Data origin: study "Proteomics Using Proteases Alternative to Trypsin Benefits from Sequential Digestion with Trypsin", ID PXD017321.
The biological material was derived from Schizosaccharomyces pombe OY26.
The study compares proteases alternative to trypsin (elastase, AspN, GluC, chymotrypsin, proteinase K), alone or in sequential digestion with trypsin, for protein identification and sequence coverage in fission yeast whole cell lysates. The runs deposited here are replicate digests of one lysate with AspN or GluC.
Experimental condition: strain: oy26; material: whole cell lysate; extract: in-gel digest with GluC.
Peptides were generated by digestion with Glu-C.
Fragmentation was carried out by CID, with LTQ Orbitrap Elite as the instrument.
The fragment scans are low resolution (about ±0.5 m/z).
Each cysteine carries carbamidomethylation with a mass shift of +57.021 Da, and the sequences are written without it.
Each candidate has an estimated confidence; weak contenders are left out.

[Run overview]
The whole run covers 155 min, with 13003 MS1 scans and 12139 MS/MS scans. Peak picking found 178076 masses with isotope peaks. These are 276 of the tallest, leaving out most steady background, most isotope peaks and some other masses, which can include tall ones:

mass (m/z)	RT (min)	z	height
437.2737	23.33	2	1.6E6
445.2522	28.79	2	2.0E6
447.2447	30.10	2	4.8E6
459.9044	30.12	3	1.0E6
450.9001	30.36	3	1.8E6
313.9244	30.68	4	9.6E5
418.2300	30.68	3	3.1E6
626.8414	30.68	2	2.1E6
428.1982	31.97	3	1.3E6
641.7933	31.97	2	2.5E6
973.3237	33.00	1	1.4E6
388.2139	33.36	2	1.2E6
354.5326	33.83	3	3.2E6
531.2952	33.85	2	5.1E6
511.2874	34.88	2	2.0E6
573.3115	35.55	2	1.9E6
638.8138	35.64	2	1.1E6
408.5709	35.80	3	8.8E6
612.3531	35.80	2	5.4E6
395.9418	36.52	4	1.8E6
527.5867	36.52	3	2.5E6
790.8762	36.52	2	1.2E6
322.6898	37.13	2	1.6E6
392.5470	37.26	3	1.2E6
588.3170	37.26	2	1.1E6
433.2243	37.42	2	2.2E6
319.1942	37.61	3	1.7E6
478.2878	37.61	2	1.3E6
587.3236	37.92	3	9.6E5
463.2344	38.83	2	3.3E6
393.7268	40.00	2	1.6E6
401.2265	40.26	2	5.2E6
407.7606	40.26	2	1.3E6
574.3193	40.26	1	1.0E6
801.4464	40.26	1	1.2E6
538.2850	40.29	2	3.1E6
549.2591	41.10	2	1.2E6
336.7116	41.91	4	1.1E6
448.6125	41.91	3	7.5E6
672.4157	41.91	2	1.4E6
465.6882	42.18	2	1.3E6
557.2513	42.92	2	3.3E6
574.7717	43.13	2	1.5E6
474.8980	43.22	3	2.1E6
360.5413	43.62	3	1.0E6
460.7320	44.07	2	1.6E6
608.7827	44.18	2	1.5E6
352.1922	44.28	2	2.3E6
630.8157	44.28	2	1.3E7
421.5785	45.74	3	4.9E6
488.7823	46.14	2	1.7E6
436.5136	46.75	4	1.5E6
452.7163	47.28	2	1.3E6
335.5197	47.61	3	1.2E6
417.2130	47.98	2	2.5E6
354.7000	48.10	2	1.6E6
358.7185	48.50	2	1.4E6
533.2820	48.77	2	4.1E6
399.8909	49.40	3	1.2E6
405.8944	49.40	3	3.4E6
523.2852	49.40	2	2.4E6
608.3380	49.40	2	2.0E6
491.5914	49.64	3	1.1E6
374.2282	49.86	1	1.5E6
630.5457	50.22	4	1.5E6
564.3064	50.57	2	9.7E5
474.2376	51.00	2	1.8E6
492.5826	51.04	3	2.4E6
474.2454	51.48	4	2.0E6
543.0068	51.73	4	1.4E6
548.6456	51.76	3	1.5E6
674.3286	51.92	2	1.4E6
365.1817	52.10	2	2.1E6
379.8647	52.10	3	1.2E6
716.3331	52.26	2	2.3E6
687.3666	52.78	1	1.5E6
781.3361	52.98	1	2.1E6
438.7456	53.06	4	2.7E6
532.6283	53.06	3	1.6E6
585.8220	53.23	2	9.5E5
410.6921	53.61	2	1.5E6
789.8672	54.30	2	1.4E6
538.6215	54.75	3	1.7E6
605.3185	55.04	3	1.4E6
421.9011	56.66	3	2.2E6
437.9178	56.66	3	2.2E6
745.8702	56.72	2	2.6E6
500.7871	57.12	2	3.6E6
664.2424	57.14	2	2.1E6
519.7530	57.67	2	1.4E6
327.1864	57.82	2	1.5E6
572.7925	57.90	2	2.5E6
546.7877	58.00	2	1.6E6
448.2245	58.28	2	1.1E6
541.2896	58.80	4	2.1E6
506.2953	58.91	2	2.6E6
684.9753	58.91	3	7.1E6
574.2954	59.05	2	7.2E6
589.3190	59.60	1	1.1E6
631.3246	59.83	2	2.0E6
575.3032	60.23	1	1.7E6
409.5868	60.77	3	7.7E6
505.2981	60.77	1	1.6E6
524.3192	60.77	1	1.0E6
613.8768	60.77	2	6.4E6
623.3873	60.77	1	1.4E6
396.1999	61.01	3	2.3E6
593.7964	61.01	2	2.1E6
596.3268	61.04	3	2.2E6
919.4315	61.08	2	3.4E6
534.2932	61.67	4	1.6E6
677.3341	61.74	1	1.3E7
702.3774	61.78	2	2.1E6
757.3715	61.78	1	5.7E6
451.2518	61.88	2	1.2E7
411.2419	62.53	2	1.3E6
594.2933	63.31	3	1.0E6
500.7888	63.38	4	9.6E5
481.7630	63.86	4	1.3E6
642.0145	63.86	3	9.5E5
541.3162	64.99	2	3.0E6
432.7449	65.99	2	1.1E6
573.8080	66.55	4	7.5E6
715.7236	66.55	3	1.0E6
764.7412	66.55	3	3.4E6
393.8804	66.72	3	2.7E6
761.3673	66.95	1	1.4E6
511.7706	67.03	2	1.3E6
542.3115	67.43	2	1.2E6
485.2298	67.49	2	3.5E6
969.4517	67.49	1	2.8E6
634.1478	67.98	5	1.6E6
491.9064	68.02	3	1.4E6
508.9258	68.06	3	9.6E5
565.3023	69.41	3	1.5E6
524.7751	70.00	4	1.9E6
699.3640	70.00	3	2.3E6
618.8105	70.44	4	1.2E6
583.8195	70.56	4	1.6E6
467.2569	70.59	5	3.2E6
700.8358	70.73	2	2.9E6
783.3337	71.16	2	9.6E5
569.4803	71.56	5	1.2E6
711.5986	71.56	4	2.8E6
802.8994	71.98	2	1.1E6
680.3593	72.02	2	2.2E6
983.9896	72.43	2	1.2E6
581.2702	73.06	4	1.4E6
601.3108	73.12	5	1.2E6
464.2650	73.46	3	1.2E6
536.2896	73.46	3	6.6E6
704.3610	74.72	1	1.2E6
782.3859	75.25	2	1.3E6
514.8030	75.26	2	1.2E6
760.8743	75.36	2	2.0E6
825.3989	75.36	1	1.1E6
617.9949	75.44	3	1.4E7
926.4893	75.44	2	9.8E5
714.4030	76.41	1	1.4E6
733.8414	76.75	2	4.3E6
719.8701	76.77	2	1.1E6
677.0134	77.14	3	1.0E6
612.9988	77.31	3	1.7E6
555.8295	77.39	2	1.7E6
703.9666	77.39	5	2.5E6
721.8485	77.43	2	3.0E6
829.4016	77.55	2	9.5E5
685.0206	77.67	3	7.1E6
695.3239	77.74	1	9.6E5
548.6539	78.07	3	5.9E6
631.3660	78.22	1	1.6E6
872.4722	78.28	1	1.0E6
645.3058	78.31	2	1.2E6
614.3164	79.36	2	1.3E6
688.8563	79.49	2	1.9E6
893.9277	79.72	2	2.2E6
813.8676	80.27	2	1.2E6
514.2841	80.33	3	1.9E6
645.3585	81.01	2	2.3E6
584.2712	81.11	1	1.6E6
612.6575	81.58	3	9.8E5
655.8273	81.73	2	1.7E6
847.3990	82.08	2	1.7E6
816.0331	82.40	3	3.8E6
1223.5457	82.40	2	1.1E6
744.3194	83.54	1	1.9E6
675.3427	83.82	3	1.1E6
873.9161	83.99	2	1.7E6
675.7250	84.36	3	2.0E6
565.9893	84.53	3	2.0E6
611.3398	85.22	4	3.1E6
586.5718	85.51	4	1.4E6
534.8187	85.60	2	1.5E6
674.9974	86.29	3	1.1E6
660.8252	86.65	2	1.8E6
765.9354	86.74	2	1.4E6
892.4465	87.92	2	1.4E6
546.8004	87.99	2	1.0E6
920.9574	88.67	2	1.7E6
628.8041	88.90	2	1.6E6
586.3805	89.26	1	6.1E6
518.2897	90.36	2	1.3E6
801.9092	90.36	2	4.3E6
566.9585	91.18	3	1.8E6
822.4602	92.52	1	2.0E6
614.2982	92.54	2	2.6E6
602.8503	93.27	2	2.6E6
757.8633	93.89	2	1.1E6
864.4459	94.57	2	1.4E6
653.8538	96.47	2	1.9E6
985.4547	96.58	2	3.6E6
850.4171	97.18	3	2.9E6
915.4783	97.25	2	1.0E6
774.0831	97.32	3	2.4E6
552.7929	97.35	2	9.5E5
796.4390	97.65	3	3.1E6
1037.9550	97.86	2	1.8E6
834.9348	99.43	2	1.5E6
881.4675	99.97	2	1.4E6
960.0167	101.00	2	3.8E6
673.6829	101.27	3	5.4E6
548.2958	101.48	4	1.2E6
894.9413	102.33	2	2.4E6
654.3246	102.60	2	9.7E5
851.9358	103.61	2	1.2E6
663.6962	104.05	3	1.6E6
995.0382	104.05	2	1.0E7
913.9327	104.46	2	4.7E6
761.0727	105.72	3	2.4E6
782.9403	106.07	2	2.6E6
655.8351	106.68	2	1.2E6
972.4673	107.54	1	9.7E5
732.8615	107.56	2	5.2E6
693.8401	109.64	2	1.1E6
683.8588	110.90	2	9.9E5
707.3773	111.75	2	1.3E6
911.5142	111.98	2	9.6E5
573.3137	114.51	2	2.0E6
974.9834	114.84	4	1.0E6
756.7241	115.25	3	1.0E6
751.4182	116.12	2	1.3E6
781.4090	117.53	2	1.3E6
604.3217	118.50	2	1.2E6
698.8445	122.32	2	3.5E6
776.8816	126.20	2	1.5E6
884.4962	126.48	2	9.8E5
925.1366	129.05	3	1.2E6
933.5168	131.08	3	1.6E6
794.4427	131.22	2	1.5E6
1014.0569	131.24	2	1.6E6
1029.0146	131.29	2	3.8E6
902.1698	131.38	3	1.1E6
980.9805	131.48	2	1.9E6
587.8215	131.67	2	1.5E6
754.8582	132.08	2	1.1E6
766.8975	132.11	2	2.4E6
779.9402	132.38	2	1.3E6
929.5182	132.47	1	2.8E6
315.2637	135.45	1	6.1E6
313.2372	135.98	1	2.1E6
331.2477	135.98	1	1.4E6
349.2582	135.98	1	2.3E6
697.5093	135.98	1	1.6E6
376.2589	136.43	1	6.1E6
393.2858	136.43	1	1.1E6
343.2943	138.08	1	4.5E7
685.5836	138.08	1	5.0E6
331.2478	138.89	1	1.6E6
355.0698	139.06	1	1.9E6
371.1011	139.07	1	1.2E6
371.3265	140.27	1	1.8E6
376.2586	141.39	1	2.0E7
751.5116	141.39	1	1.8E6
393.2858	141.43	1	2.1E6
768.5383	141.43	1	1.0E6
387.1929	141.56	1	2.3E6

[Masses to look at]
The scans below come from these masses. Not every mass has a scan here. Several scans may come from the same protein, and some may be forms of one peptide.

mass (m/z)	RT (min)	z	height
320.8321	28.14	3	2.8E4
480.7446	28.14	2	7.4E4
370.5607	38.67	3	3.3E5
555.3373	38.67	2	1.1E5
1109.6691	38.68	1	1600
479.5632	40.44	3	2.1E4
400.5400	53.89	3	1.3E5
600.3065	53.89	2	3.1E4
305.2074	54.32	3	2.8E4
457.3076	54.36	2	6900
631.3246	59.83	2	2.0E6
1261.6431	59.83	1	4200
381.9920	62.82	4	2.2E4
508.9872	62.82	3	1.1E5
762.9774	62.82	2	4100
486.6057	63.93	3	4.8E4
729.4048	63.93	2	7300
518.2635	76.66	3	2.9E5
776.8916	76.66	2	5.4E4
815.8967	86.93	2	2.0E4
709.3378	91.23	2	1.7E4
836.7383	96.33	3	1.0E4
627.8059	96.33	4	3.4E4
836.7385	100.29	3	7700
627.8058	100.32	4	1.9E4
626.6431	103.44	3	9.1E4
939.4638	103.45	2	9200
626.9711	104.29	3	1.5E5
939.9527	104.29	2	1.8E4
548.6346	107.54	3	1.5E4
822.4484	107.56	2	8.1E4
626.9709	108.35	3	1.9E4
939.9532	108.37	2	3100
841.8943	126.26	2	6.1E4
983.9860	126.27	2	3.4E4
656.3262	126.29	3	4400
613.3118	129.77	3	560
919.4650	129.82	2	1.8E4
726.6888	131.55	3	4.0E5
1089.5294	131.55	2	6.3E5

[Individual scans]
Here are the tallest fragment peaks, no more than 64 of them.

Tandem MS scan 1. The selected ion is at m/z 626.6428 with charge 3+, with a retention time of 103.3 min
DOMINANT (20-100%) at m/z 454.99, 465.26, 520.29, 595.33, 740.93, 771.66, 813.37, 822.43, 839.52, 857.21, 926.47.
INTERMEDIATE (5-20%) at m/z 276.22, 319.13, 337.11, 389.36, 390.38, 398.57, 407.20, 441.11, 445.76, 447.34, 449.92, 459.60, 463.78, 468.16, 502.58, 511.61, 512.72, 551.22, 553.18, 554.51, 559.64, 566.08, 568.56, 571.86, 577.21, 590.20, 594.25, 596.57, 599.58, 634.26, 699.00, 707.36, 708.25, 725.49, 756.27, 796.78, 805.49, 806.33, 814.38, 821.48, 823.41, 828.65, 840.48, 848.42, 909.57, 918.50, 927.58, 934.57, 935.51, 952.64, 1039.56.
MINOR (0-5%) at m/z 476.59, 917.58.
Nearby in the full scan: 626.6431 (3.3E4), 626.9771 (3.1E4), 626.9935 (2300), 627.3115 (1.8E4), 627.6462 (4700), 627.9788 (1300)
Interpreted peaks:
m/z 319.13: y3-18
m/z 337.11: y3
m/z 407.20: b8^2+
m/z 447.34: y4-18
m/z 454.99: b9-18^2+
m/z 463.78: b9^2+
m/z 465.26: y4
m/z 520.29: b10^2+
m/z 568.56: b11-18^2+
m/z 577.21: b11^2+
m/z 595.33: y5-17
m/z 707.36: b13^2+ or y6-18
m/z 725.49: y6
m/z 756.27: b7
m/z 771.66: b14^2+
m/z 813.37: b8
m/z 814.38: b8 iso1
m/z 821.48: y7-18
m/z 822.43: y7-17
m/z 823.41: y7-17 iso1
m/z 828.65: b15^2+
m/z 839.52: y7
m/z 840.48: y7 iso1
m/z 857.21: b16^2+
m/z 926.47: b9
m/z 927.58: b9 iso1
m/z 935.51: y8-17
m/z 952.64: y8
m/z 1039.56: b10
Peptide call: NHDSSTNGLINLFKNGF
Confidence in the match: almost certain, 99%
Other contenders: none close
Protein: Glucose-6-phosphate isomerase (pgi1, P78917)

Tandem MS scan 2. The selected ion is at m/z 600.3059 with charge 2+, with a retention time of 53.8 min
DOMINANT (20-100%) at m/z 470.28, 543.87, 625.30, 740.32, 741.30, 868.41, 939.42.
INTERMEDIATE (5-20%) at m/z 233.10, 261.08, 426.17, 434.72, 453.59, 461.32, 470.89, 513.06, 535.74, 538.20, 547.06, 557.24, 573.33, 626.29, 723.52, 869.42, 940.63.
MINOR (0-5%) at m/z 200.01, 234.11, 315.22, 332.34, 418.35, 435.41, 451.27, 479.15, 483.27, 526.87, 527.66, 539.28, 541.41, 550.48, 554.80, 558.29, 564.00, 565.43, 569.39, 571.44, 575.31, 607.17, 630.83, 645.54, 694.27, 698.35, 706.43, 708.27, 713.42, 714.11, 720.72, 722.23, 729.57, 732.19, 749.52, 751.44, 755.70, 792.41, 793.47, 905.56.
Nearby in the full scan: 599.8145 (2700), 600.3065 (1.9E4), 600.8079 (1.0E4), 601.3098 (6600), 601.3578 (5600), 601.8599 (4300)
Interpreted peaks:
m/z 233.10: a2
m/z 261.08: b2
m/z 434.72: y7^2+
m/z 451.27: y3
m/z 470.28: y8^2+
m/z 538.20: y4
m/z 539.28: y4 iso1
m/z 543.87: y9^2+
m/z 557.24: b5-18
m/z 575.31: b5
m/z 625.30: y5
m/z 626.29: y5 iso1
m/z 722.23: y6-18
m/z 740.32: y6
m/z 741.30: y6 iso1
m/z 868.41: y7
m/z 869.42: y7 iso1
m/z 905.56: b8
m/z 939.42: y8
Peptide call: LFAKDSSRFE
Confidence in the match: almost certain, 99%
Other contenders: none close
Protein: Glucose-6-phosphate isomerase (pgi1, P78917)

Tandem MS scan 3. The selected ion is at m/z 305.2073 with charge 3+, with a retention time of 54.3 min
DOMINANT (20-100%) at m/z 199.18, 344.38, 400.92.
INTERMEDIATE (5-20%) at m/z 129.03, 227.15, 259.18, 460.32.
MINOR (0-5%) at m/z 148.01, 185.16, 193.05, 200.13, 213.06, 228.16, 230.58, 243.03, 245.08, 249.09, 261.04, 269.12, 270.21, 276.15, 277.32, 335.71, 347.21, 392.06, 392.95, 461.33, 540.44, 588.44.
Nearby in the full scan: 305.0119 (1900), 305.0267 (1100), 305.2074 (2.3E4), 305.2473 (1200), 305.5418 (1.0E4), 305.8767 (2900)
Interpreted peaks:
m/z 148.01: y1
m/z 199.18: a2
m/z 227.15: b2
m/z 230.58: y4^2+
m/z 259.18: y2-17
m/z 344.38: y6^2+
m/z 347.21: y3
m/z 400.92: y7^2+
m/z 460.32: y4
m/z 461.33: y4 iso1
m/z 588.44: y5
Peptide call: LLVKLAKE
Confidence in the match: almost certain, 99%
Other contenders: none close
Protein: Glucose-6-phosphate isomerase (pgi1, P78917)

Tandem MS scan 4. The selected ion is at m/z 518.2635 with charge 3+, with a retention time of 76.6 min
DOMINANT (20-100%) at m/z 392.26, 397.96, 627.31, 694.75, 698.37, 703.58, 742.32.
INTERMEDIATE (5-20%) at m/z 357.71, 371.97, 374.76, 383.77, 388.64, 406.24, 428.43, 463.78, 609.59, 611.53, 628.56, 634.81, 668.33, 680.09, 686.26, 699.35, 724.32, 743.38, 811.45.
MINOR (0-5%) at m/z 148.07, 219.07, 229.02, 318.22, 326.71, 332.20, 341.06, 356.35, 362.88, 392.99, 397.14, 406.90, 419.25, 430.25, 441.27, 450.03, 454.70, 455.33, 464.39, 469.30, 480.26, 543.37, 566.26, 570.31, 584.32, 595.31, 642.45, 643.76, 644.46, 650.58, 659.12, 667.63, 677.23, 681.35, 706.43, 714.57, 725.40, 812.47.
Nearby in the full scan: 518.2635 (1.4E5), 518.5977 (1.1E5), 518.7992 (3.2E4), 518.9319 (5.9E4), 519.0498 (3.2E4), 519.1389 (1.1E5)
Interpreted peaks:
m/z 148.07: y1
m/z 219.07: y2
m/z 332.20: y3
m/z 371.97: y7^2+
m/z 406.24: b7^2+
m/z 463.78: b8^2+
m/z 570.31: y5
m/z 584.32: b5
m/z 627.31: y6
m/z 668.33: b12^2+
m/z 681.35: b6-17
m/z 698.37: b6
m/z 699.35: b6 iso1
m/z 703.58: b13^2+
m/z 724.32: y7-18
m/z 725.40: y7-18 iso1
m/z 742.32: y7
m/z 743.38: y7 iso1
m/z 811.45: b7
m/z 812.47: b7 iso1
Peptide call: LHFVSNIDGTHLAE
Confidence in the match: almost certain, 99%
Other contenders: none close
Protein: Glucose-6-phosphate isomerase (pgi1, P78917)

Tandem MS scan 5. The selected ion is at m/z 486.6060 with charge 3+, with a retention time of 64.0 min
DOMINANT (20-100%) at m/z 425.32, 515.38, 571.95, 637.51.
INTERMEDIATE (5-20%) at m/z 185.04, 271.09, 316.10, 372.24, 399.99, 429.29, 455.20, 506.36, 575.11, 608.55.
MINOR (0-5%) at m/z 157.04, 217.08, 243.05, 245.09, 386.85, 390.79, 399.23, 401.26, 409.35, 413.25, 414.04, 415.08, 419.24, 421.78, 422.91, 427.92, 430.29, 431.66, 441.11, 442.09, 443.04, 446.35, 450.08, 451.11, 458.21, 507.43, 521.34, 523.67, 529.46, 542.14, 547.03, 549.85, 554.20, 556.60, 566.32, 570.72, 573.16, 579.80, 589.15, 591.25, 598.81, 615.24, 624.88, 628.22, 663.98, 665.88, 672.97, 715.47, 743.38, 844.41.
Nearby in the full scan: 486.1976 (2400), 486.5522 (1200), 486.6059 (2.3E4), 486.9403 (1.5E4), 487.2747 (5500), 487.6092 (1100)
Interpreted peaks:
m/z 157.04: a2
m/z 185.04: b2
m/z 316.10: b3
m/z 372.24: y7^2+
m/z 425.32: y12^3+
m/z 429.29: b4
m/z 430.29: b4 iso1
m/z 446.35: y4
m/z 515.38: y10^2+
m/z 571.95: y11^2+
m/z 575.11: y5
m/z 637.51: y12^2+
m/z 715.47: b7
m/z 743.38: y7
m/z 844.41: y8
Peptide call: ALMLGKTPAEVKAE
Confidence in the match: almost certain, 99%
Other contenders: none close
Protein: Glucose-6-phosphate isomerase (pgi1, P78917)

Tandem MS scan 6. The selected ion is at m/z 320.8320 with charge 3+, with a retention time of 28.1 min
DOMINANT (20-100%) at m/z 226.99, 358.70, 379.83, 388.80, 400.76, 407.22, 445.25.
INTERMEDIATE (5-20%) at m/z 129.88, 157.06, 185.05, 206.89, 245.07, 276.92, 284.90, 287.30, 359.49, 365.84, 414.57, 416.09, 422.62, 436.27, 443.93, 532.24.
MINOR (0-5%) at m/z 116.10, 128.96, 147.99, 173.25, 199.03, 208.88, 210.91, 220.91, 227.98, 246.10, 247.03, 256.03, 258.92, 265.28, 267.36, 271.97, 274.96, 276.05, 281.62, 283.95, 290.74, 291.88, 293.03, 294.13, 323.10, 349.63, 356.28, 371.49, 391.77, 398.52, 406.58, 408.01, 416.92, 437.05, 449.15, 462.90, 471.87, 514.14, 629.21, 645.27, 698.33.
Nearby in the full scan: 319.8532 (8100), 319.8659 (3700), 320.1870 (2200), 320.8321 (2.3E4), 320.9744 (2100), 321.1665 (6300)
Interpreted peaks:
m/z 147.99: y1
m/z 157.06: a2 or b3^2+
m/z 185.05: b2
m/z 226.99: y2-18
m/z 245.07: y2
m/z 358.70: b6^2+
m/z 379.83: y6-18^2+
m/z 388.80: y6^2+
m/z 407.22: b7^2+
m/z 436.27: y7-18^2+
m/z 445.25: y7^2+
Peptide call: ALKKCDPE
Confidence in the match: almost certain, 99%
Other contenders: none close
Protein: Glucose-6-phosphate isomerase (pgi1, P78917)

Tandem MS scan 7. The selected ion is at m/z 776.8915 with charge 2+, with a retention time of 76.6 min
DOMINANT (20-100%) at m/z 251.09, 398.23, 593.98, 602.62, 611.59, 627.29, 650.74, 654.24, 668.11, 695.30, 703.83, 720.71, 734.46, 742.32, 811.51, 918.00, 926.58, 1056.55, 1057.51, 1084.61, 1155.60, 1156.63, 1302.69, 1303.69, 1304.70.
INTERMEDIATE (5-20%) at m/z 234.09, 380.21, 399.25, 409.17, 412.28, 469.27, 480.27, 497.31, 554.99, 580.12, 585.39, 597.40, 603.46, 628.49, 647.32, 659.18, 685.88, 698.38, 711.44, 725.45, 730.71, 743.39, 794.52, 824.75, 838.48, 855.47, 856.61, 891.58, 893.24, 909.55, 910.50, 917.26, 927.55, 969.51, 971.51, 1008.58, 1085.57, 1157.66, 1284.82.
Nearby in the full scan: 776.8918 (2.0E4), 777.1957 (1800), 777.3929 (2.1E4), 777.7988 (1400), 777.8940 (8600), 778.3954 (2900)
Same neutral mass as scan 4, at another charge and at about the same time. The peaks in common include that scan's b6, b7, b12^2+, y6 and y7.
Interpreted peaks:
m/z 251.09: b2
m/z 380.21: b3-18
m/z 398.23: b3
m/z 399.25: b3 iso1
m/z 469.27: y4
m/z 497.31: b4
m/z 611.59: b11^2+
m/z 627.29: y6
m/z 628.49: y6 iso1
m/z 668.11: b12^2+
m/z 698.38: b6
m/z 711.44: y13-18^2+
m/z 720.71: y13^2+
m/z 742.32: y7
m/z 743.39: y7 iso1
m/z 794.52: b7-17
m/z 811.51: b7
m/z 855.47: y8
m/z 909.55: b8-17
m/z 910.50: b8-17 iso1
m/z 926.58: b8
m/z 927.55: b8 iso1
m/z 969.51: y9
m/z 1056.55: y10
m/z 1057.51: y10 iso1
m/z 1084.61: b10
m/z 1085.57: b10 iso1
m/z 1155.60: y11
m/z 1156.63: y11 iso1
m/z 1284.82: y12-18
m/z 1302.69: y12
m/z 1303.69: y12 iso1
Peptide call: LHFVSNIDGTHLAE
Confidence in the match: almost certain, 99%
Other contenders: none close
Protein: Glucose-6-phosphate isomerase (pgi1, P78917)

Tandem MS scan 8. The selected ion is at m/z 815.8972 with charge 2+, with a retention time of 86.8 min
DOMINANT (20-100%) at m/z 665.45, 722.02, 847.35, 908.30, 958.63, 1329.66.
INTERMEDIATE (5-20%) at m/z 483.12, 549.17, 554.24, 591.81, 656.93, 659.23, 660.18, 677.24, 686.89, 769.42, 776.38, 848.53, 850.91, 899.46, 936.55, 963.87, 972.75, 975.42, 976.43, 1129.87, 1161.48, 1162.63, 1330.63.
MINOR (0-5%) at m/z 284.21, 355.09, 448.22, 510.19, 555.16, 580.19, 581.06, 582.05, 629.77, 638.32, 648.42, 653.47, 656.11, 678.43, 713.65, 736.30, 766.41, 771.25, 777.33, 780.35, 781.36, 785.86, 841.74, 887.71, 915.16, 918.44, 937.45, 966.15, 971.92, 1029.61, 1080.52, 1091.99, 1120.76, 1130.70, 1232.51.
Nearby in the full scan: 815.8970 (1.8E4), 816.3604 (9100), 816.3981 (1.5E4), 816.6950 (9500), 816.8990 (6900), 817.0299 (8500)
Interpreted peaks:
m/z 284.21: b3-18
m/z 448.22: y3
m/z 549.17: y4
m/z 638.32: b6-18
m/z 659.23: y5-18
m/z 665.45: y11^2+
m/z 677.24: y5
m/z 678.43: y5 iso1
m/z 722.02: y12^2+
m/z 766.41: b7-18
m/z 776.38: y6
m/z 777.33: y6 iso1
m/z 847.35: y7
m/z 848.53: y7 iso1
m/z 936.55: b9-18
m/z 975.42: y8
m/z 976.43: y8 iso1
m/z 1161.48: y9
m/z 1162.63: y9 iso1
m/z 1232.51: y10
m/z 1329.66: y11
m/z 1330.63: y11 iso1
Peptide call: STLPAWQAVQTHYE
Confidence in the match: almost certain, 99%
Other contenders: none close
Protein: Glucose-6-phosphate isomerase (pgi1, P78917)

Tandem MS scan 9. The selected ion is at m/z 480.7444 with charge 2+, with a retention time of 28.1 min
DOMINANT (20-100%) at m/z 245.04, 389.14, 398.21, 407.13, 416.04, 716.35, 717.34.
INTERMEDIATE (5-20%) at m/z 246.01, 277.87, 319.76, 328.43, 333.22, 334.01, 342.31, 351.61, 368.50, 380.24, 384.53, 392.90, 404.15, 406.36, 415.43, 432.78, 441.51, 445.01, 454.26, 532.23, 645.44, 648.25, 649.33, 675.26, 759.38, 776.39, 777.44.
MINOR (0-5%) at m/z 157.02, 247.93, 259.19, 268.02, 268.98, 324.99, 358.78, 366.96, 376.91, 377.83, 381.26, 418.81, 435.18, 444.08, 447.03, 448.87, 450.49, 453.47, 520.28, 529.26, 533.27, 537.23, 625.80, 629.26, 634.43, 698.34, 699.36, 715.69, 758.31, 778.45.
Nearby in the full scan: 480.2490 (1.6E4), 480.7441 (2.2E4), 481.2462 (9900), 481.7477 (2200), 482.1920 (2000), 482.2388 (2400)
Same neutral mass as scan 6, in a different charge state and at about the same time. The peaks in common include scan 6's b7^2+, y2 and y6^2+.
Interpreted peaks:
m/z 157.02: a2
m/z 245.04: y2
m/z 389.14: y6^2+
m/z 398.21: b7-18^2+
m/z 407.13: b7^2+
m/z 648.25: y5
m/z 649.33: y5 iso1
m/z 698.34: b6-18
m/z 716.35: b6
m/z 717.34: b6 iso1
m/z 758.31: y6-18
m/z 776.39: y6
m/z 777.44: y6 iso1
Peptide call: ALKKCDPE
Confidence in the match: almost certain, 99%
Other contenders: none close
Protein: Glucose-6-phosphate isomerase (pgi1, P78917)

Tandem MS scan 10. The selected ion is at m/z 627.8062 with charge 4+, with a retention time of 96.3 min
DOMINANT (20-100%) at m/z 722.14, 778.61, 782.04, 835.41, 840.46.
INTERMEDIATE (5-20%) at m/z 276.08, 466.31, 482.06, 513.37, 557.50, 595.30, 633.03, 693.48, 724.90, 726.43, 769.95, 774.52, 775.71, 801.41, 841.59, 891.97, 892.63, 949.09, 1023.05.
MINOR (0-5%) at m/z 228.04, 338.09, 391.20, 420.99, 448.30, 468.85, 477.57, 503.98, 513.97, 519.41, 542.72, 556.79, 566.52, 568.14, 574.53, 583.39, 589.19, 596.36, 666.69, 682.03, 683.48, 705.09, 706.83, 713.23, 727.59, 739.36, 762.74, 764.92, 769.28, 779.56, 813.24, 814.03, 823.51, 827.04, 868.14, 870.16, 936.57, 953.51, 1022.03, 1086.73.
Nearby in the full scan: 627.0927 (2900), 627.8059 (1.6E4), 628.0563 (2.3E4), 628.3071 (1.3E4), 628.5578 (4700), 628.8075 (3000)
Relative to scan 1, the neutral mass is about 630.29 Da heavier. Moved by the same mass, divided by the ion's charge: scan 1's b8^2+ to 722.14 (b14^2+ here), b9^2+ to 778.61 (b15^2+ here), b11^2+ to 891.97 (b17^2+ here).
Interpreted peaks:
m/z 338.09: y3
m/z 448.30: y4-18
m/z 466.31: y4
m/z 595.30: y5-18 or b17^3+
m/z 633.03: b18^3+
m/z 693.48: b13^2+
m/z 722.14: b14^2+
m/z 726.43: y6
m/z 727.59: y6 iso1
m/z 778.61: b15^2+
m/z 782.04: b22^3+
m/z 840.46: y7
m/z 841.59: y7 iso1
m/z 891.97: b17^2+
m/z 953.51: y8
m/z 1022.03: b19^2+
Peptide call: TKGDVENHDSSTNGLINLFKN[+0.9840]GF
Confidence in the match: highly likely, 95%
Other contenders: none close
Protein: Glucose-6-phosphate isomerase (pgi1, P78917)

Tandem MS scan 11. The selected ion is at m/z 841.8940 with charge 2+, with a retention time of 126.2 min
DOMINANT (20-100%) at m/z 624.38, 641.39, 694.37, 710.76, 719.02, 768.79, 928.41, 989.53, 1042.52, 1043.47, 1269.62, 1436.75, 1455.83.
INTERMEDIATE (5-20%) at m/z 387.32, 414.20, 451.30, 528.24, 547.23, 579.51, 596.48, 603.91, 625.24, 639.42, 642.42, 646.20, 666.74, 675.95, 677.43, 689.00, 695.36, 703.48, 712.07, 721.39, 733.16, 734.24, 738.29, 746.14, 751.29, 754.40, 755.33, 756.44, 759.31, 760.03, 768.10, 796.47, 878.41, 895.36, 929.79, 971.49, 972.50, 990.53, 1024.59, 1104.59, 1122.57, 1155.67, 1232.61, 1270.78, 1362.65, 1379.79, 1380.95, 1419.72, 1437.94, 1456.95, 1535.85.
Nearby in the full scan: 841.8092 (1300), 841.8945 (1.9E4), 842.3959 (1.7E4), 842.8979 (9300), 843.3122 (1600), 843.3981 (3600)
Interpreted peaks:
m/z 414.20: b4
m/z 451.30: y4
m/z 528.24: b5
m/z 579.51: y5
m/z 624.38: b6-17
m/z 625.24: b6-17 iso1
m/z 641.39: b6
m/z 642.42: b6 iso1
m/z 677.43: y6-17
m/z 694.37: y6
m/z 695.36: y6 iso1
m/z 755.33: b7
m/z 756.44: b7 iso1
m/z 928.41: y8
m/z 971.49: b9-18
m/z 972.50: b9-17
m/z 989.53: b9
m/z 990.53: b9 iso1
m/z 1024.59: y9-18
m/z 1042.52: y9
m/z 1043.47: y9 iso1
m/z 1104.59: b10
m/z 1155.67: y10
m/z 1232.61: b11
m/z 1269.62: y11
m/z 1270.78: y11 iso1
m/z 1362.65: b12-17
m/z 1379.79: b12
m/z 1380.95: b12 iso1
m/z 1419.72: b13-17
m/z 1436.75: b13
m/z 1437.94: b13 iso1
m/z 1455.83: y12
m/z 1456.95: y12 iso1
m/z 1535.85: b14
Peptide call: GAVWNINSFDQFGVE
Confidence in the match: almost certain, 99%
Other contenders: none close
Protein: Glucose-6-phosphate isomerase (pgi1, P78917)

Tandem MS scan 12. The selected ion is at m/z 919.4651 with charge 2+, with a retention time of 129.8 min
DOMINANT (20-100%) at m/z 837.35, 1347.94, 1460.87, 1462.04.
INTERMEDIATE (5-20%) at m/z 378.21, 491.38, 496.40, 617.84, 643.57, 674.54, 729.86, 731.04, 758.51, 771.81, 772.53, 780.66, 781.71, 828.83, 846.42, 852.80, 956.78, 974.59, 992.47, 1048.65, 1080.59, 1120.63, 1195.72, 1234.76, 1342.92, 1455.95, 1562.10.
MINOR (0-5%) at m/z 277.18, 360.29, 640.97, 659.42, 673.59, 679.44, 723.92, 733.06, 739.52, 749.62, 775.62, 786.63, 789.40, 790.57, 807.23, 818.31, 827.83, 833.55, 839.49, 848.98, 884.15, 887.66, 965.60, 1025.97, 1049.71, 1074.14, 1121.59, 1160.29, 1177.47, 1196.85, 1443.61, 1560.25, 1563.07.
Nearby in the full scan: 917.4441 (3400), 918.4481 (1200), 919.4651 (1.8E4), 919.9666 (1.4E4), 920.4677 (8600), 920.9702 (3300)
Interpreted peaks:
m/z 277.18: y2
m/z 360.29: y3-18
m/z 378.21: y3
m/z 491.38: y4
m/z 496.40: b5
m/z 617.84: b11^2+
m/z 643.57: b6
m/z 674.54: b12^2+
m/z 758.51: b7
m/z 781.71: b14^2+
m/z 833.55: y14^2+
m/z 846.42: y7
m/z 887.66: b8-18
m/z 974.59: b9-18
m/z 992.47: b9
m/z 1080.59: y9
m/z 1120.63: b10
m/z 1121.59: b10 iso1
m/z 1195.72: y10
m/z 1196.85: y10 iso1
m/z 1234.76: b11
m/z 1342.92: y11
m/z 1347.94: b12
m/z 1455.95: y12
m/z 1460.87: b13
m/z 1462.04: b13 iso1
m/z 1562.10: b14
m/z 1563.07: b14 iso1
Peptide call: DGPILFDFSKNLITEE
Confidence in the match: almost certain, 99%
Other contenders: none close
Protein: Glucose-6-phosphate isomerase (pgi1, P78917)

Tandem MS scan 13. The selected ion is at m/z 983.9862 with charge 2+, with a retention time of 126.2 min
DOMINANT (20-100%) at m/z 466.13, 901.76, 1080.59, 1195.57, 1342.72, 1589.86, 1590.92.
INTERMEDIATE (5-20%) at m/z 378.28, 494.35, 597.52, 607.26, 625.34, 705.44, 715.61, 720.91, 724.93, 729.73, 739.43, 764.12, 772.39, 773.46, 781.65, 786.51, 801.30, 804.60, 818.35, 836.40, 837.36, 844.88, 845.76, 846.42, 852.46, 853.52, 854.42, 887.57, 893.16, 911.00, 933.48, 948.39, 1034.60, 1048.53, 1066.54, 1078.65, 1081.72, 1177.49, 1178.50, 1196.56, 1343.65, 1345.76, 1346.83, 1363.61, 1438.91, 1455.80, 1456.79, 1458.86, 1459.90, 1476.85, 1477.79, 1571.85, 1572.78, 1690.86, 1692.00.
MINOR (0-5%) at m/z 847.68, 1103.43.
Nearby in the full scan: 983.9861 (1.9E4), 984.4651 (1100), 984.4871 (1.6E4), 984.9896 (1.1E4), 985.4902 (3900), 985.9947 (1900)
Compared with scan 12, the neutral mass is about 129.04 Da heavier. The peaks in common include that scan's y3, y7, y9, y10, y11 and y12. Shifted by that mass: scan 12's b5 to 625.34 (b6 here), b6 to 772.39 (b7 here), b7 to 887.57 (b8 here), b11 to 1363.61 (b12 here), b12 to 1476.85 (b13 here).
Interpreted peaks:
m/z 378.28: y3
m/z 494.35: b5-18
m/z 607.26: b6-18
m/z 625.34: b6
m/z 772.39: b7
m/z 846.42: y7
m/z 887.57: b8
m/z 933.48: y8
m/z 1034.60: b9
m/z 1080.59: y9
m/z 1081.72: y9 iso1
m/z 1103.43: b10-18
m/z 1195.57: y10
m/z 1196.56: y10 iso1
m/z 1342.72: y11
m/z 1343.65: y11 iso1
m/z 1345.76: b12-18
m/z 1346.83: b12-18 iso1
m/z 1363.61: b12
m/z 1455.80: y12
m/z 1456.79: y12 iso1
m/z 1476.85: b13
m/z 1477.79: b13 iso1
m/z 1571.85: b14-18
m/z 1589.86: b14
m/z 1590.92: b14 iso1
m/z 1690.86: b15
m/z 1692.00: b15 iso1
Peptide call: EDGPILFDFSKNLITEE
Confidence in the match: almost certain, 99%
Other contenders: none close
Protein: Glucose-6-phosphate isomerase (pgi1, P78917)

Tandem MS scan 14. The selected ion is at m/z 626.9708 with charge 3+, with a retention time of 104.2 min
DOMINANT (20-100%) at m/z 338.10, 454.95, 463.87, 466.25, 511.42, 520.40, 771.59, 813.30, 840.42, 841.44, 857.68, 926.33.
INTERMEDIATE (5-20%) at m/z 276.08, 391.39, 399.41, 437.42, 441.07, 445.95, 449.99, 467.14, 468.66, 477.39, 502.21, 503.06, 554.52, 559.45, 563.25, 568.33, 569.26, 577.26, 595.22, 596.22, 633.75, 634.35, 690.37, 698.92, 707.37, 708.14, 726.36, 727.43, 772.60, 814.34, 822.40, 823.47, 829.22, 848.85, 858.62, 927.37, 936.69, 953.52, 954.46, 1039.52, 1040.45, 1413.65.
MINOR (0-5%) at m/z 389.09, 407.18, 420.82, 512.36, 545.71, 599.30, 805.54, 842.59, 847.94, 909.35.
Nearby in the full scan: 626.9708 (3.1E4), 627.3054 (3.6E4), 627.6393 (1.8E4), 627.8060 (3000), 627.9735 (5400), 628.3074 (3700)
Relative to scan 1, the neutral mass is about 0.98 Da heavier. Shared peaks include that scan's b8^2+, b9, b9^2+, b10, b10^2+, b11^2+, b14^2+ and b16^2+.
Interpreted peaks:
m/z 338.10: y3
m/z 407.18: b8^2+
m/z 420.82: y7^2+
m/z 463.87: b9^2+
m/z 466.25: y4
m/z 467.14: y4 iso1
m/z 477.39: y8^2+
m/z 511.42: b10-18^2+
m/z 520.40: b10^2+
m/z 568.33: b11-18^2+
m/z 577.26: b11^2+
m/z 595.22: y5-18
m/z 633.75: b12^2+
m/z 707.37: b13^2+
m/z 726.36: y6
m/z 727.43: y6 iso1
m/z 771.59: b14^2+
m/z 805.54: y15-18^2+
m/z 813.30: b8
m/z 822.40: y7-18
m/z 840.42: y7
m/z 841.44: y7 iso1
m/z 848.85: b16-17^2+ or b16-18^2+
m/z 857.68: b16^2+
m/z 909.35: b9-17
m/z 926.33: b9
m/z 927.37: b9 iso1
m/z 953.52: y8
m/z 954.46: y8 iso1
m/z 1039.52: b10
m/z 1040.45: b10 iso1
m/z 1413.65: b13
Peptide call: NHDSSTNGLINLFKN[+0.9840]GF
Confidence in the match: highly likely, 95%
Other contenders: none close
Protein: Glucose-6-phosphate isomerase (pgi1, P78917)

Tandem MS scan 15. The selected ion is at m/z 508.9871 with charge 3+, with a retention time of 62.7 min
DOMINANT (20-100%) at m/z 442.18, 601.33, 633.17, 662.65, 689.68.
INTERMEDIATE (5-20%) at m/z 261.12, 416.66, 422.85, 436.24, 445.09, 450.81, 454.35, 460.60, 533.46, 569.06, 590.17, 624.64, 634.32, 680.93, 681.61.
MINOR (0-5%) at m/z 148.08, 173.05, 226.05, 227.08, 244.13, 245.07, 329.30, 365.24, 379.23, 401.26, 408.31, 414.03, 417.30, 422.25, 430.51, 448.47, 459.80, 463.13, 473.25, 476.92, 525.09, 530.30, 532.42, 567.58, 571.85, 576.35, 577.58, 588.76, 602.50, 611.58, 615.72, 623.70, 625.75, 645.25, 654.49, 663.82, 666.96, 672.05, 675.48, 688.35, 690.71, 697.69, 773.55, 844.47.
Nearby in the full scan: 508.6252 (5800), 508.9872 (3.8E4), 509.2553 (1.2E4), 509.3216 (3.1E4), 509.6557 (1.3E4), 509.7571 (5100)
Interpreted peaks:
m/z 148.08: y1
m/z 261.12: y2
m/z 533.46: b10^2+
m/z 569.06: b11^2+
m/z 611.58: b6
m/z 633.17: b12^2+
m/z 680.93: b13-18^2+ or b13-17^2+
m/z 689.68: b13^2+
Peptide call: LGKKLAKNVLAQLE
Confidence in the match: almost certain, 99%
Other contenders: none close
Protein: Glucose-6-phosphate isomerase (pgi1, P78917)

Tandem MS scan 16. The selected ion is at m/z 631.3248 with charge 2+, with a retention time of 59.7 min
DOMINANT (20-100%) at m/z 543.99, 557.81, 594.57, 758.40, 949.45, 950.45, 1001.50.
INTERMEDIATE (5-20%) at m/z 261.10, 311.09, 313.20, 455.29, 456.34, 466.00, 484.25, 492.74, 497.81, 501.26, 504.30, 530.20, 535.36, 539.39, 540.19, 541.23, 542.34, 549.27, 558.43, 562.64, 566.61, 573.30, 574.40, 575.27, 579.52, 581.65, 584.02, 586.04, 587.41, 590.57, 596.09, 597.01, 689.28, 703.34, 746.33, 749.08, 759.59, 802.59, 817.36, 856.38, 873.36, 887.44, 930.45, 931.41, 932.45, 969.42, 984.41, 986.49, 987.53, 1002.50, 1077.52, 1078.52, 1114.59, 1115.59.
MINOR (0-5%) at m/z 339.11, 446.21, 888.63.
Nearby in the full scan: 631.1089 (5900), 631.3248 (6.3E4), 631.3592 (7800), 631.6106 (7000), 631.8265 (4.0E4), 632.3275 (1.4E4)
Interpreted peaks:
m/z 261.10: y2
m/z 313.20: b3
m/z 501.26: b9^2+
m/z 504.30: y4
m/z 539.39: y9^2+
m/z 557.81: b10^2+
m/z 573.30: b5
m/z 689.28: y6
m/z 758.40: b7
m/z 759.59: b7 iso1
m/z 887.44: b8
m/z 888.63: b8 iso1
m/z 932.45: y8-17
m/z 949.45: y8
m/z 950.45: y8 iso1
m/z 984.41: b9-17
m/z 1001.50: b9
m/z 1002.50: b9 iso1
m/z 1077.52: y9
m/z 1078.52: y9 iso1
m/z 1114.59: b10
m/z 1115.59: b10 iso1
Peptide call: ALKPYGQENLE
Confidence in the match: almost certain, 99%
Other contenders: none close
Protein: Glucose-6-phosphate isomerase (pgi1, P78917)

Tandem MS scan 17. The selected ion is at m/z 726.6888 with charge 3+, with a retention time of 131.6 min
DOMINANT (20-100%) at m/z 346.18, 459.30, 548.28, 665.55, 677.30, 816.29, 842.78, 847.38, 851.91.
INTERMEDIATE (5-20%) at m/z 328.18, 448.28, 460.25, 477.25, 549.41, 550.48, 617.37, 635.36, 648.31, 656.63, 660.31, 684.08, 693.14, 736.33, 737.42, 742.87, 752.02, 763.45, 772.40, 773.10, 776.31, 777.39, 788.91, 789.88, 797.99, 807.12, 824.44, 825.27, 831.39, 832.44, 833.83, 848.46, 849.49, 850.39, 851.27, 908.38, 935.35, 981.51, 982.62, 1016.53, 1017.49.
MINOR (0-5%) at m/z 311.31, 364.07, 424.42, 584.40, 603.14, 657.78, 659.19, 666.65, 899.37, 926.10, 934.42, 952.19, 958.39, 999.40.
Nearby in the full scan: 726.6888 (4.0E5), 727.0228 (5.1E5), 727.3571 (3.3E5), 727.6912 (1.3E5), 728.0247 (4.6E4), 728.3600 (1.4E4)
Compared with scan 8, this peptide measures about 547.26 Da heavier. The peaks in common include that scan's y3, y5, y6, y7 and y11^2+.
Interpreted peaks:
m/z 346.18: b3-18
m/z 364.07: b3
m/z 448.28: y3
m/z 459.30: b4-18
m/z 460.25: b4-18 iso1
m/z 477.25: b4
m/z 548.28: b5
m/z 635.36: b6
m/z 660.31: y5-17
m/z 665.55: y11^2+
m/z 677.30: y5
m/z 736.33: b7
m/z 737.42: b7 iso1
m/z 772.40: y13^2+
m/z 776.31: y6
m/z 777.39: y6 iso1
m/z 816.29: y14^2+
m/z 831.39: b8-18
m/z 832.44: b8-18 iso1
m/z 847.38: y7
m/z 848.46: y7 iso1
m/z 849.49: b8
m/z 850.39: b8 iso1
m/z 851.91: y15^2+
m/z 908.38: y16^2+
m/z 958.39: y8-17
Peptide call: [+42.0106]-SFSLASTLPAWQAVQTHYE
Confidence in the match: almost certain, 99%
Other contenders: none close
Protein: Glucose-6-phosphate isomerase (pgi1, P78917)

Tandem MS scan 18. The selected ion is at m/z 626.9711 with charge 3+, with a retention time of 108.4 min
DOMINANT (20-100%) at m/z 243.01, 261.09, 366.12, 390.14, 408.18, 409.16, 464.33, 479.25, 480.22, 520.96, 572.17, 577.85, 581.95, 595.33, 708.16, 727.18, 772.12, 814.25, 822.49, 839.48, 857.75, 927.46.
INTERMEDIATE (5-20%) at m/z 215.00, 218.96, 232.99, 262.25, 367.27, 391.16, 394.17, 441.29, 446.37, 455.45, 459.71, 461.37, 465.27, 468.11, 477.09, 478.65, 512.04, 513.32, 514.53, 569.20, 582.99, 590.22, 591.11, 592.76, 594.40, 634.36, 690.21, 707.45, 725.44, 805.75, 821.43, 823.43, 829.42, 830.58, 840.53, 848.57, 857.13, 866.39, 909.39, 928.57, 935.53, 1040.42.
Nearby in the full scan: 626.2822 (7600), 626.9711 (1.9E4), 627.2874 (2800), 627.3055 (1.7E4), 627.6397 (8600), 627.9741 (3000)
The same precursor as scan 14, but 4 min later. A modification may sit on another residue here, which would move the fragments between the two sites. The peaks in common include scan 14's b9^2+, b16^2+ and y8^2+.
Interpreted peaks:
m/z 455.45: b9-18^2+
m/z 464.33: b9^2+
m/z 477.09: y8^2+
m/z 520.96: b10^2+
m/z 572.17: b16^3+
m/z 577.85: b11^2+
m/z 594.40: y5-18
m/z 595.33: y5-17
m/z 634.36: b12^2+
m/z 707.45: y6-18
m/z 708.16: b13^2+
m/z 725.44: y6
m/z 772.12: b14^2+
m/z 814.25: b8
m/z 821.43: y7-18
m/z 822.49: y7-17
m/z 823.43: y7-17 iso1
m/z 839.48: y7
m/z 840.53: y7 iso1
m/z 848.57: b16-18^2+
m/z 857.75: b16^2+
m/z 909.39: b9-18
m/z 927.46: b9
m/z 928.57: b9 iso1
m/z 1040.42: b10
Peptide call: NHDSSTN[+0.9840]GLINLFKNGF
Confidence in the match: highly likely, 85%
Other contenders: none close
Protein: Glucose-6-phosphate isomerase (pgi1, P78917)

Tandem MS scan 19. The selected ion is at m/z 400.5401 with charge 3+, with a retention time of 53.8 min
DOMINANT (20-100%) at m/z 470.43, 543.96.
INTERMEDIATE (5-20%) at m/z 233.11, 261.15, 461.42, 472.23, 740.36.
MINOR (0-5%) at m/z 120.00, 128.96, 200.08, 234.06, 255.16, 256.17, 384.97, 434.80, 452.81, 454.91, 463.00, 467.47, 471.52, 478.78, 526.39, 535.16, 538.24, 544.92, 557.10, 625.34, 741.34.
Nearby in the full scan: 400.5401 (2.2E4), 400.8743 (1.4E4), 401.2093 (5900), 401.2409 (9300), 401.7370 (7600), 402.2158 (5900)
Same neutral mass as scan 2, at another charge and at about the same time. Recurring here: scan 2's b2, y5, y6, y7^2+, y8^2+ and y9^2+.
Interpreted peaks:
m/z 120.00: Imm-F
m/z 233.11: a2
m/z 261.15: b2
m/z 434.80: y7^2+
m/z 461.42: y8-18^2+
m/z 470.43: y8^2+
m/z 543.96: y9^2+
m/z 625.34: y5
m/z 740.36: y6
m/z 741.34: y6 iso1
Peptide call: LFAKDSSRFE
Confidence in the match: almost certain, 99%
Other contenders: none close
Protein: Glucose-6-phosphate isomerase (pgi1, P78917)

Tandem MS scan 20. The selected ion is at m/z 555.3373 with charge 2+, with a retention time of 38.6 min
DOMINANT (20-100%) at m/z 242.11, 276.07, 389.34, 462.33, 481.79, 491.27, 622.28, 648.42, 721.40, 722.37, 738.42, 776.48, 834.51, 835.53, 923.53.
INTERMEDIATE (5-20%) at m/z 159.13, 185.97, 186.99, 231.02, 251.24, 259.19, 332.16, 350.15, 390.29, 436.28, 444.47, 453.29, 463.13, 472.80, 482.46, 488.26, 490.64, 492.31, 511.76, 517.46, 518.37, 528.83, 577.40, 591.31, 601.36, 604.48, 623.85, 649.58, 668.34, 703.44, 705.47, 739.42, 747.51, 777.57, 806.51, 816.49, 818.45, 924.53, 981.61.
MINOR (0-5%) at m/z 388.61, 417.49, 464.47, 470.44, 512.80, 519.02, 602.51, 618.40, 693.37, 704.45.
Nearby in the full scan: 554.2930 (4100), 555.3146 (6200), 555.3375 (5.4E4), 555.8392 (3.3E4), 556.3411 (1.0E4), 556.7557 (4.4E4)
Interpreted peaks:
m/z 159.13: a2
m/z 259.19: y2-17
m/z 276.07: y2
m/z 389.34: y3
m/z 390.29: y3 iso1
m/z 462.33: y8^2+
m/z 481.79: b9^2+
m/z 488.26: y4
m/z 491.27: b5-18
m/z 511.76: y9^2+
m/z 601.36: y5
m/z 602.51: y5 iso1
m/z 622.28: b6
m/z 693.37: a7
m/z 703.44: b7-18
m/z 721.40: b7
m/z 722.37: b7 iso1
m/z 738.42: y6
m/z 739.42: y6 iso1
m/z 806.51: a8
m/z 816.49: b8-18
m/z 834.51: b8
m/z 835.53: b8 iso1
m/z 923.53: y8
m/z 924.53: y8 iso1
Peptide call: SVGKHLVLKE
Confidence in the match: almost certain, 99%
Other contenders: none close
Protein: Glucose-6-phosphate isomerase (pgi1, P78917)

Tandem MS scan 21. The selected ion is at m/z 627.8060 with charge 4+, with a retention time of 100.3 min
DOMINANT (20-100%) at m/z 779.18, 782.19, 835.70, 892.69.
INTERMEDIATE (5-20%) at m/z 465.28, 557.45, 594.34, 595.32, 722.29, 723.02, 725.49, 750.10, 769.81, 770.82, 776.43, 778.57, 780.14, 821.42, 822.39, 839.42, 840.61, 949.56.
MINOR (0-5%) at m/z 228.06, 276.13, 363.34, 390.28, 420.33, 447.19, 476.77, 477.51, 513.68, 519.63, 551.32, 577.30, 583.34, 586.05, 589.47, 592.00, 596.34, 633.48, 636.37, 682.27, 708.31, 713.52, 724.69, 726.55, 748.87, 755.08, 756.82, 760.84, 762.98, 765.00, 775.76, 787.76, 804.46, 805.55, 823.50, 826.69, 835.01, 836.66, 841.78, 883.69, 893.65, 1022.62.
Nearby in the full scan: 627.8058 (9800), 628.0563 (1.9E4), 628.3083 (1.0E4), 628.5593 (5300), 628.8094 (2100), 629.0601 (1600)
Against scan 18, the neutral mass is about 629.30 Da heavier. The peaks in common include that scan's y6 and y7. Moved by the same mass, divided by the ion's charge: that scan's b9^2+ to 779.18 (b15^2+ here), b10^2+ to 835.70 (b16^2+ here), b11^2+ to 892.69 (b17^2+ here), b13^2+ to 1022.62 (b19^2+ here), b16^3+ to 782.19 (b22^3+ here).
Interpreted peaks:
m/z 465.28: y4
m/z 595.32: y5-17 or b17^3+
m/z 636.37: b12^2+
m/z 722.29: b14^2+
m/z 725.49: y6
m/z 726.55: y6 iso1
m/z 779.18: b15^2+
m/z 782.19: b22^3+
m/z 822.39: y7-17
m/z 823.50: y7-17 iso1
m/z 835.70: b16^2+
m/z 839.42: y7
m/z 840.61: y7 iso1
m/z 892.69: b17^2+
m/z 1022.62: b19^2+
Peptide call: TKGDVENHDSSTN[+0.9840]GLINLFKNGF
Confidence in the match: highly likely, 95%
Other contenders: none close
Protein: Glucose-6-phosphate isomerase (pgi1, P78917)

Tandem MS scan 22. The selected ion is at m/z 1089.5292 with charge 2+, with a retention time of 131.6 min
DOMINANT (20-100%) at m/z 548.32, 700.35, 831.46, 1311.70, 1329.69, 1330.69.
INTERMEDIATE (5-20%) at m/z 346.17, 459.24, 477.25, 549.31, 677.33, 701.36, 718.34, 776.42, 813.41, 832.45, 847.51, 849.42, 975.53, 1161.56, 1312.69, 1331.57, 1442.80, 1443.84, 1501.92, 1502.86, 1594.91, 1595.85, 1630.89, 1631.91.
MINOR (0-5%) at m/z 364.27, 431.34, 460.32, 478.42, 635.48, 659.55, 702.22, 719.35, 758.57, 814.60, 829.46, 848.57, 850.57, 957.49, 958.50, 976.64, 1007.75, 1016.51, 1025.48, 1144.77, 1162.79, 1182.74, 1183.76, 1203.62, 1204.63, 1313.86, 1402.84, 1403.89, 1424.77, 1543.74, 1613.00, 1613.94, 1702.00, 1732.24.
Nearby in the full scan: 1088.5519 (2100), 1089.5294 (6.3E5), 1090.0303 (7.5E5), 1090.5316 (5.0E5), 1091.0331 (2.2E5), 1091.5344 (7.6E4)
The same neutral mass as scan 17, at another charge and at about the same time. Shared peaks include that scan's b3, b4, b5, b6, b8, y5, y6 and y7.
Interpreted peaks:
m/z 346.17: b3-18
m/z 364.27: b3
m/z 459.24: b4-18
m/z 477.25: b4
m/z 478.42: b4 iso1
m/z 548.32: b5
m/z 549.31: y4
m/z 635.48: b6
m/z 677.33: y5
m/z 718.34: b7-18
m/z 776.42: y6
m/z 829.46: y7-18
m/z 831.46: b8-18
m/z 832.45: b8-18 iso1
m/z 847.51: y7
m/z 848.57: y7 iso1
m/z 849.42: b8
m/z 850.57: b8 iso1
m/z 957.49: y8-18
m/z 958.50: y8-17
m/z 975.53: y8
m/z 976.64: y8 iso1
m/z 1161.56: y9
m/z 1203.62: b11
m/z 1311.70: y11-18
m/z 1329.69: y11
m/z 1330.69: y11 iso1
m/z 1402.84: b13
m/z 1403.89: b13 iso1
m/z 1424.77: y12-18
m/z 1442.80: y12
m/z 1443.84: y12 iso1
m/z 1501.92: b14
m/z 1502.86: b14 iso1
m/z 1543.74: y13
m/z 1630.89: y14
m/z 1631.91: y14 iso1
m/z 1702.00: y15
Peptide call: [+42.0106]-SFSLASTLPAWQAVQTHYE
Confidence in the match: almost certain, 99%
Other contenders: none close
Protein: Glucose-6-phosphate isomerase (pgi1, P78917)

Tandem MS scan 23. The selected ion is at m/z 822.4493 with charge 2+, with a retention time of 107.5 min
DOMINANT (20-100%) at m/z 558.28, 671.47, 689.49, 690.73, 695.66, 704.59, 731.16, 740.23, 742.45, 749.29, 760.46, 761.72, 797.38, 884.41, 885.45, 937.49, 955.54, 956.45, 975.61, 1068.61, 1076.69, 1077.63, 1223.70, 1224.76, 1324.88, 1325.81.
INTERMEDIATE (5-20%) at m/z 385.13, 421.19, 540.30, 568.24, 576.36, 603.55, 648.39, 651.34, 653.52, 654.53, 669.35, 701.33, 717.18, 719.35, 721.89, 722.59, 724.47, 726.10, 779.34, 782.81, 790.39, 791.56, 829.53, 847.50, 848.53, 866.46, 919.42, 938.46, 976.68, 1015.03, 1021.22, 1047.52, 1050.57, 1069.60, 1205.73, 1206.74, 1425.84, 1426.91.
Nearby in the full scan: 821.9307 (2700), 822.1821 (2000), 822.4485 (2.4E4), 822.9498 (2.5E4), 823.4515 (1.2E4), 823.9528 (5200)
Interpreted peaks:
m/z 421.19: y4
m/z 558.28: b5-18
m/z 568.24: y5
m/z 576.36: b5
m/z 651.34: y6-18
m/z 669.35: y6
m/z 671.47: b6-18
m/z 689.49: b6
m/z 742.45: b7-18
m/z 749.29: b14^2+
m/z 760.46: b7
m/z 797.38: y7
m/z 829.53: b8-18
m/z 847.50: b8
m/z 866.46: y8-18
m/z 884.41: y8
m/z 885.45: y8 iso1
m/z 937.49: y9-18
m/z 955.54: y9
m/z 956.45: y9 iso1
m/z 975.61: b9
m/z 976.68: b9 iso1
m/z 1050.57: y10-18
m/z 1068.61: y10
m/z 1069.60: y10 iso1
m/z 1076.69: b10
m/z 1077.63: b10 iso1
m/z 1205.73: b11-18
m/z 1206.74: b11-17
m/z 1223.70: b11
m/z 1224.76: b11 iso1
m/z 1324.88: b12
m/z 1325.81: b12 iso1
m/z 1425.84: b13
m/z 1426.91: b13 iso1
Peptide call: TTLFLIASKTFTTAE
Confidence in the match: almost certain, 99%
Other contenders: none close
Protein: Glucose-6-phosphate isomerase (pgi1, P78917)

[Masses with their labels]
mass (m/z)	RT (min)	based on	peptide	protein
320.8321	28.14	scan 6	ALKKCDPE	pgi1
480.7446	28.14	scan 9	ALKKCDPE	pgi1
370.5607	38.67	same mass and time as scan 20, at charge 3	SVGKHLVLKE	pgi1
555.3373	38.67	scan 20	SVGKHLVLKE	pgi1
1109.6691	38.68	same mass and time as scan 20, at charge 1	SVGKHLVLKE	pgi1
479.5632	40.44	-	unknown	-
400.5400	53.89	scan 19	LFAKDSSRFE	pgi1
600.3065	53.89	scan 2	LFAKDSSRFE	pgi1
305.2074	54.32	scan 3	LLVKLAKE	pgi1
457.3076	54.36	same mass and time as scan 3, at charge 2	LLVKLAKE	pgi1
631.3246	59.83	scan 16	ALKPYGQENLE	pgi1
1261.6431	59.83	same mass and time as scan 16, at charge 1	ALKPYGQENLE	pgi1
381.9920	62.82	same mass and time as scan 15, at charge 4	LGKKLAKNVLAQLE	pgi1
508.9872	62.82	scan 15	LGKKLAKNVLAQLE	pgi1
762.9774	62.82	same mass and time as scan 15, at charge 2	LGKKLAKNVLAQLE	pgi1
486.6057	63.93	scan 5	ALMLGKTPAEVKAE	pgi1
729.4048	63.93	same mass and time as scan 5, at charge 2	ALMLGKTPAEVKAE	pgi1
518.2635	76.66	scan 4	LHFVSNIDGTHLAE	pgi1
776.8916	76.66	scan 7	LHFVSNIDGTHLAE	pgi1
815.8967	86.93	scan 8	STLPAWQAVQTHYE	pgi1
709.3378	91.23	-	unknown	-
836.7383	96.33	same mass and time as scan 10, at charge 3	TKGDVENHDSSTNGLINLFKN[+0.9840]GF	pgi1
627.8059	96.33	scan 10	TKGDVENHDSSTNGLINLFKN[+0.9840]GF	pgi1
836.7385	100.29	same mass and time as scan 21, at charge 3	TKGDVENHDSSTN[+0.9840]GLINLFKNGF	pgi1
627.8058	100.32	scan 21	TKGDVENHDSSTN[+0.9840]GLINLFKNGF	pgi1
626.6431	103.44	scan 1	NHDSSTNGLINLFKNGF	pgi1
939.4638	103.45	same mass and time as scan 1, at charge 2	NHDSSTNGLINLFKNGF	pgi1
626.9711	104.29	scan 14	NHDSSTNGLINLFKN[+0.9840]GF	pgi1
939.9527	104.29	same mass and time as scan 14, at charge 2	NHDSSTNGLINLFKN[+0.9840]GF	pgi1
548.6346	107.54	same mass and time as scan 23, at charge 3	TTLFLIASKTFTTAE	pgi1
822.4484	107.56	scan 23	TTLFLIASKTFTTAE	pgi1
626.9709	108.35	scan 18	NHDSSTN[+0.9840]GLINLFKNGF	pgi1
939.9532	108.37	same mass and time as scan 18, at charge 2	NHDSSTN[+0.9840]GLINLFKNGF	pgi1
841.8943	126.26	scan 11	GAVWNINSFDQFGVE	pgi1
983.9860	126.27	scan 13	EDGPILFDFSKNLITEE	pgi1
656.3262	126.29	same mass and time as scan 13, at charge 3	EDGPILFDFSKNLITEE	pgi1
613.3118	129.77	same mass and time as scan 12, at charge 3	DGPILFDFSKNLITEE	pgi1
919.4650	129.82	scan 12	DGPILFDFSKNLITEE	pgi1
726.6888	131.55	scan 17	[+42.0106]-SFSLASTLPAWQAVQTHYE	pgi1
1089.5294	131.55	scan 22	[+42.0106]-SFSLASTLPAWQAVQTHYE	pgi1

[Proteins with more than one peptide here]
- Scans 1, 2, 3, 4, 5, 6, 7, 8, 9, 10, 11, 12, 13, 14, 15, 16, 17, 18, 19, 20, 21, 22 and 23: 16 peptides of Glucose-6-phosphate isomerase (pgi1, P78917). These scans cover residues 2-40, 52-68, 72-79, 175-222, 440-453 and 499-550 of its 550 residues.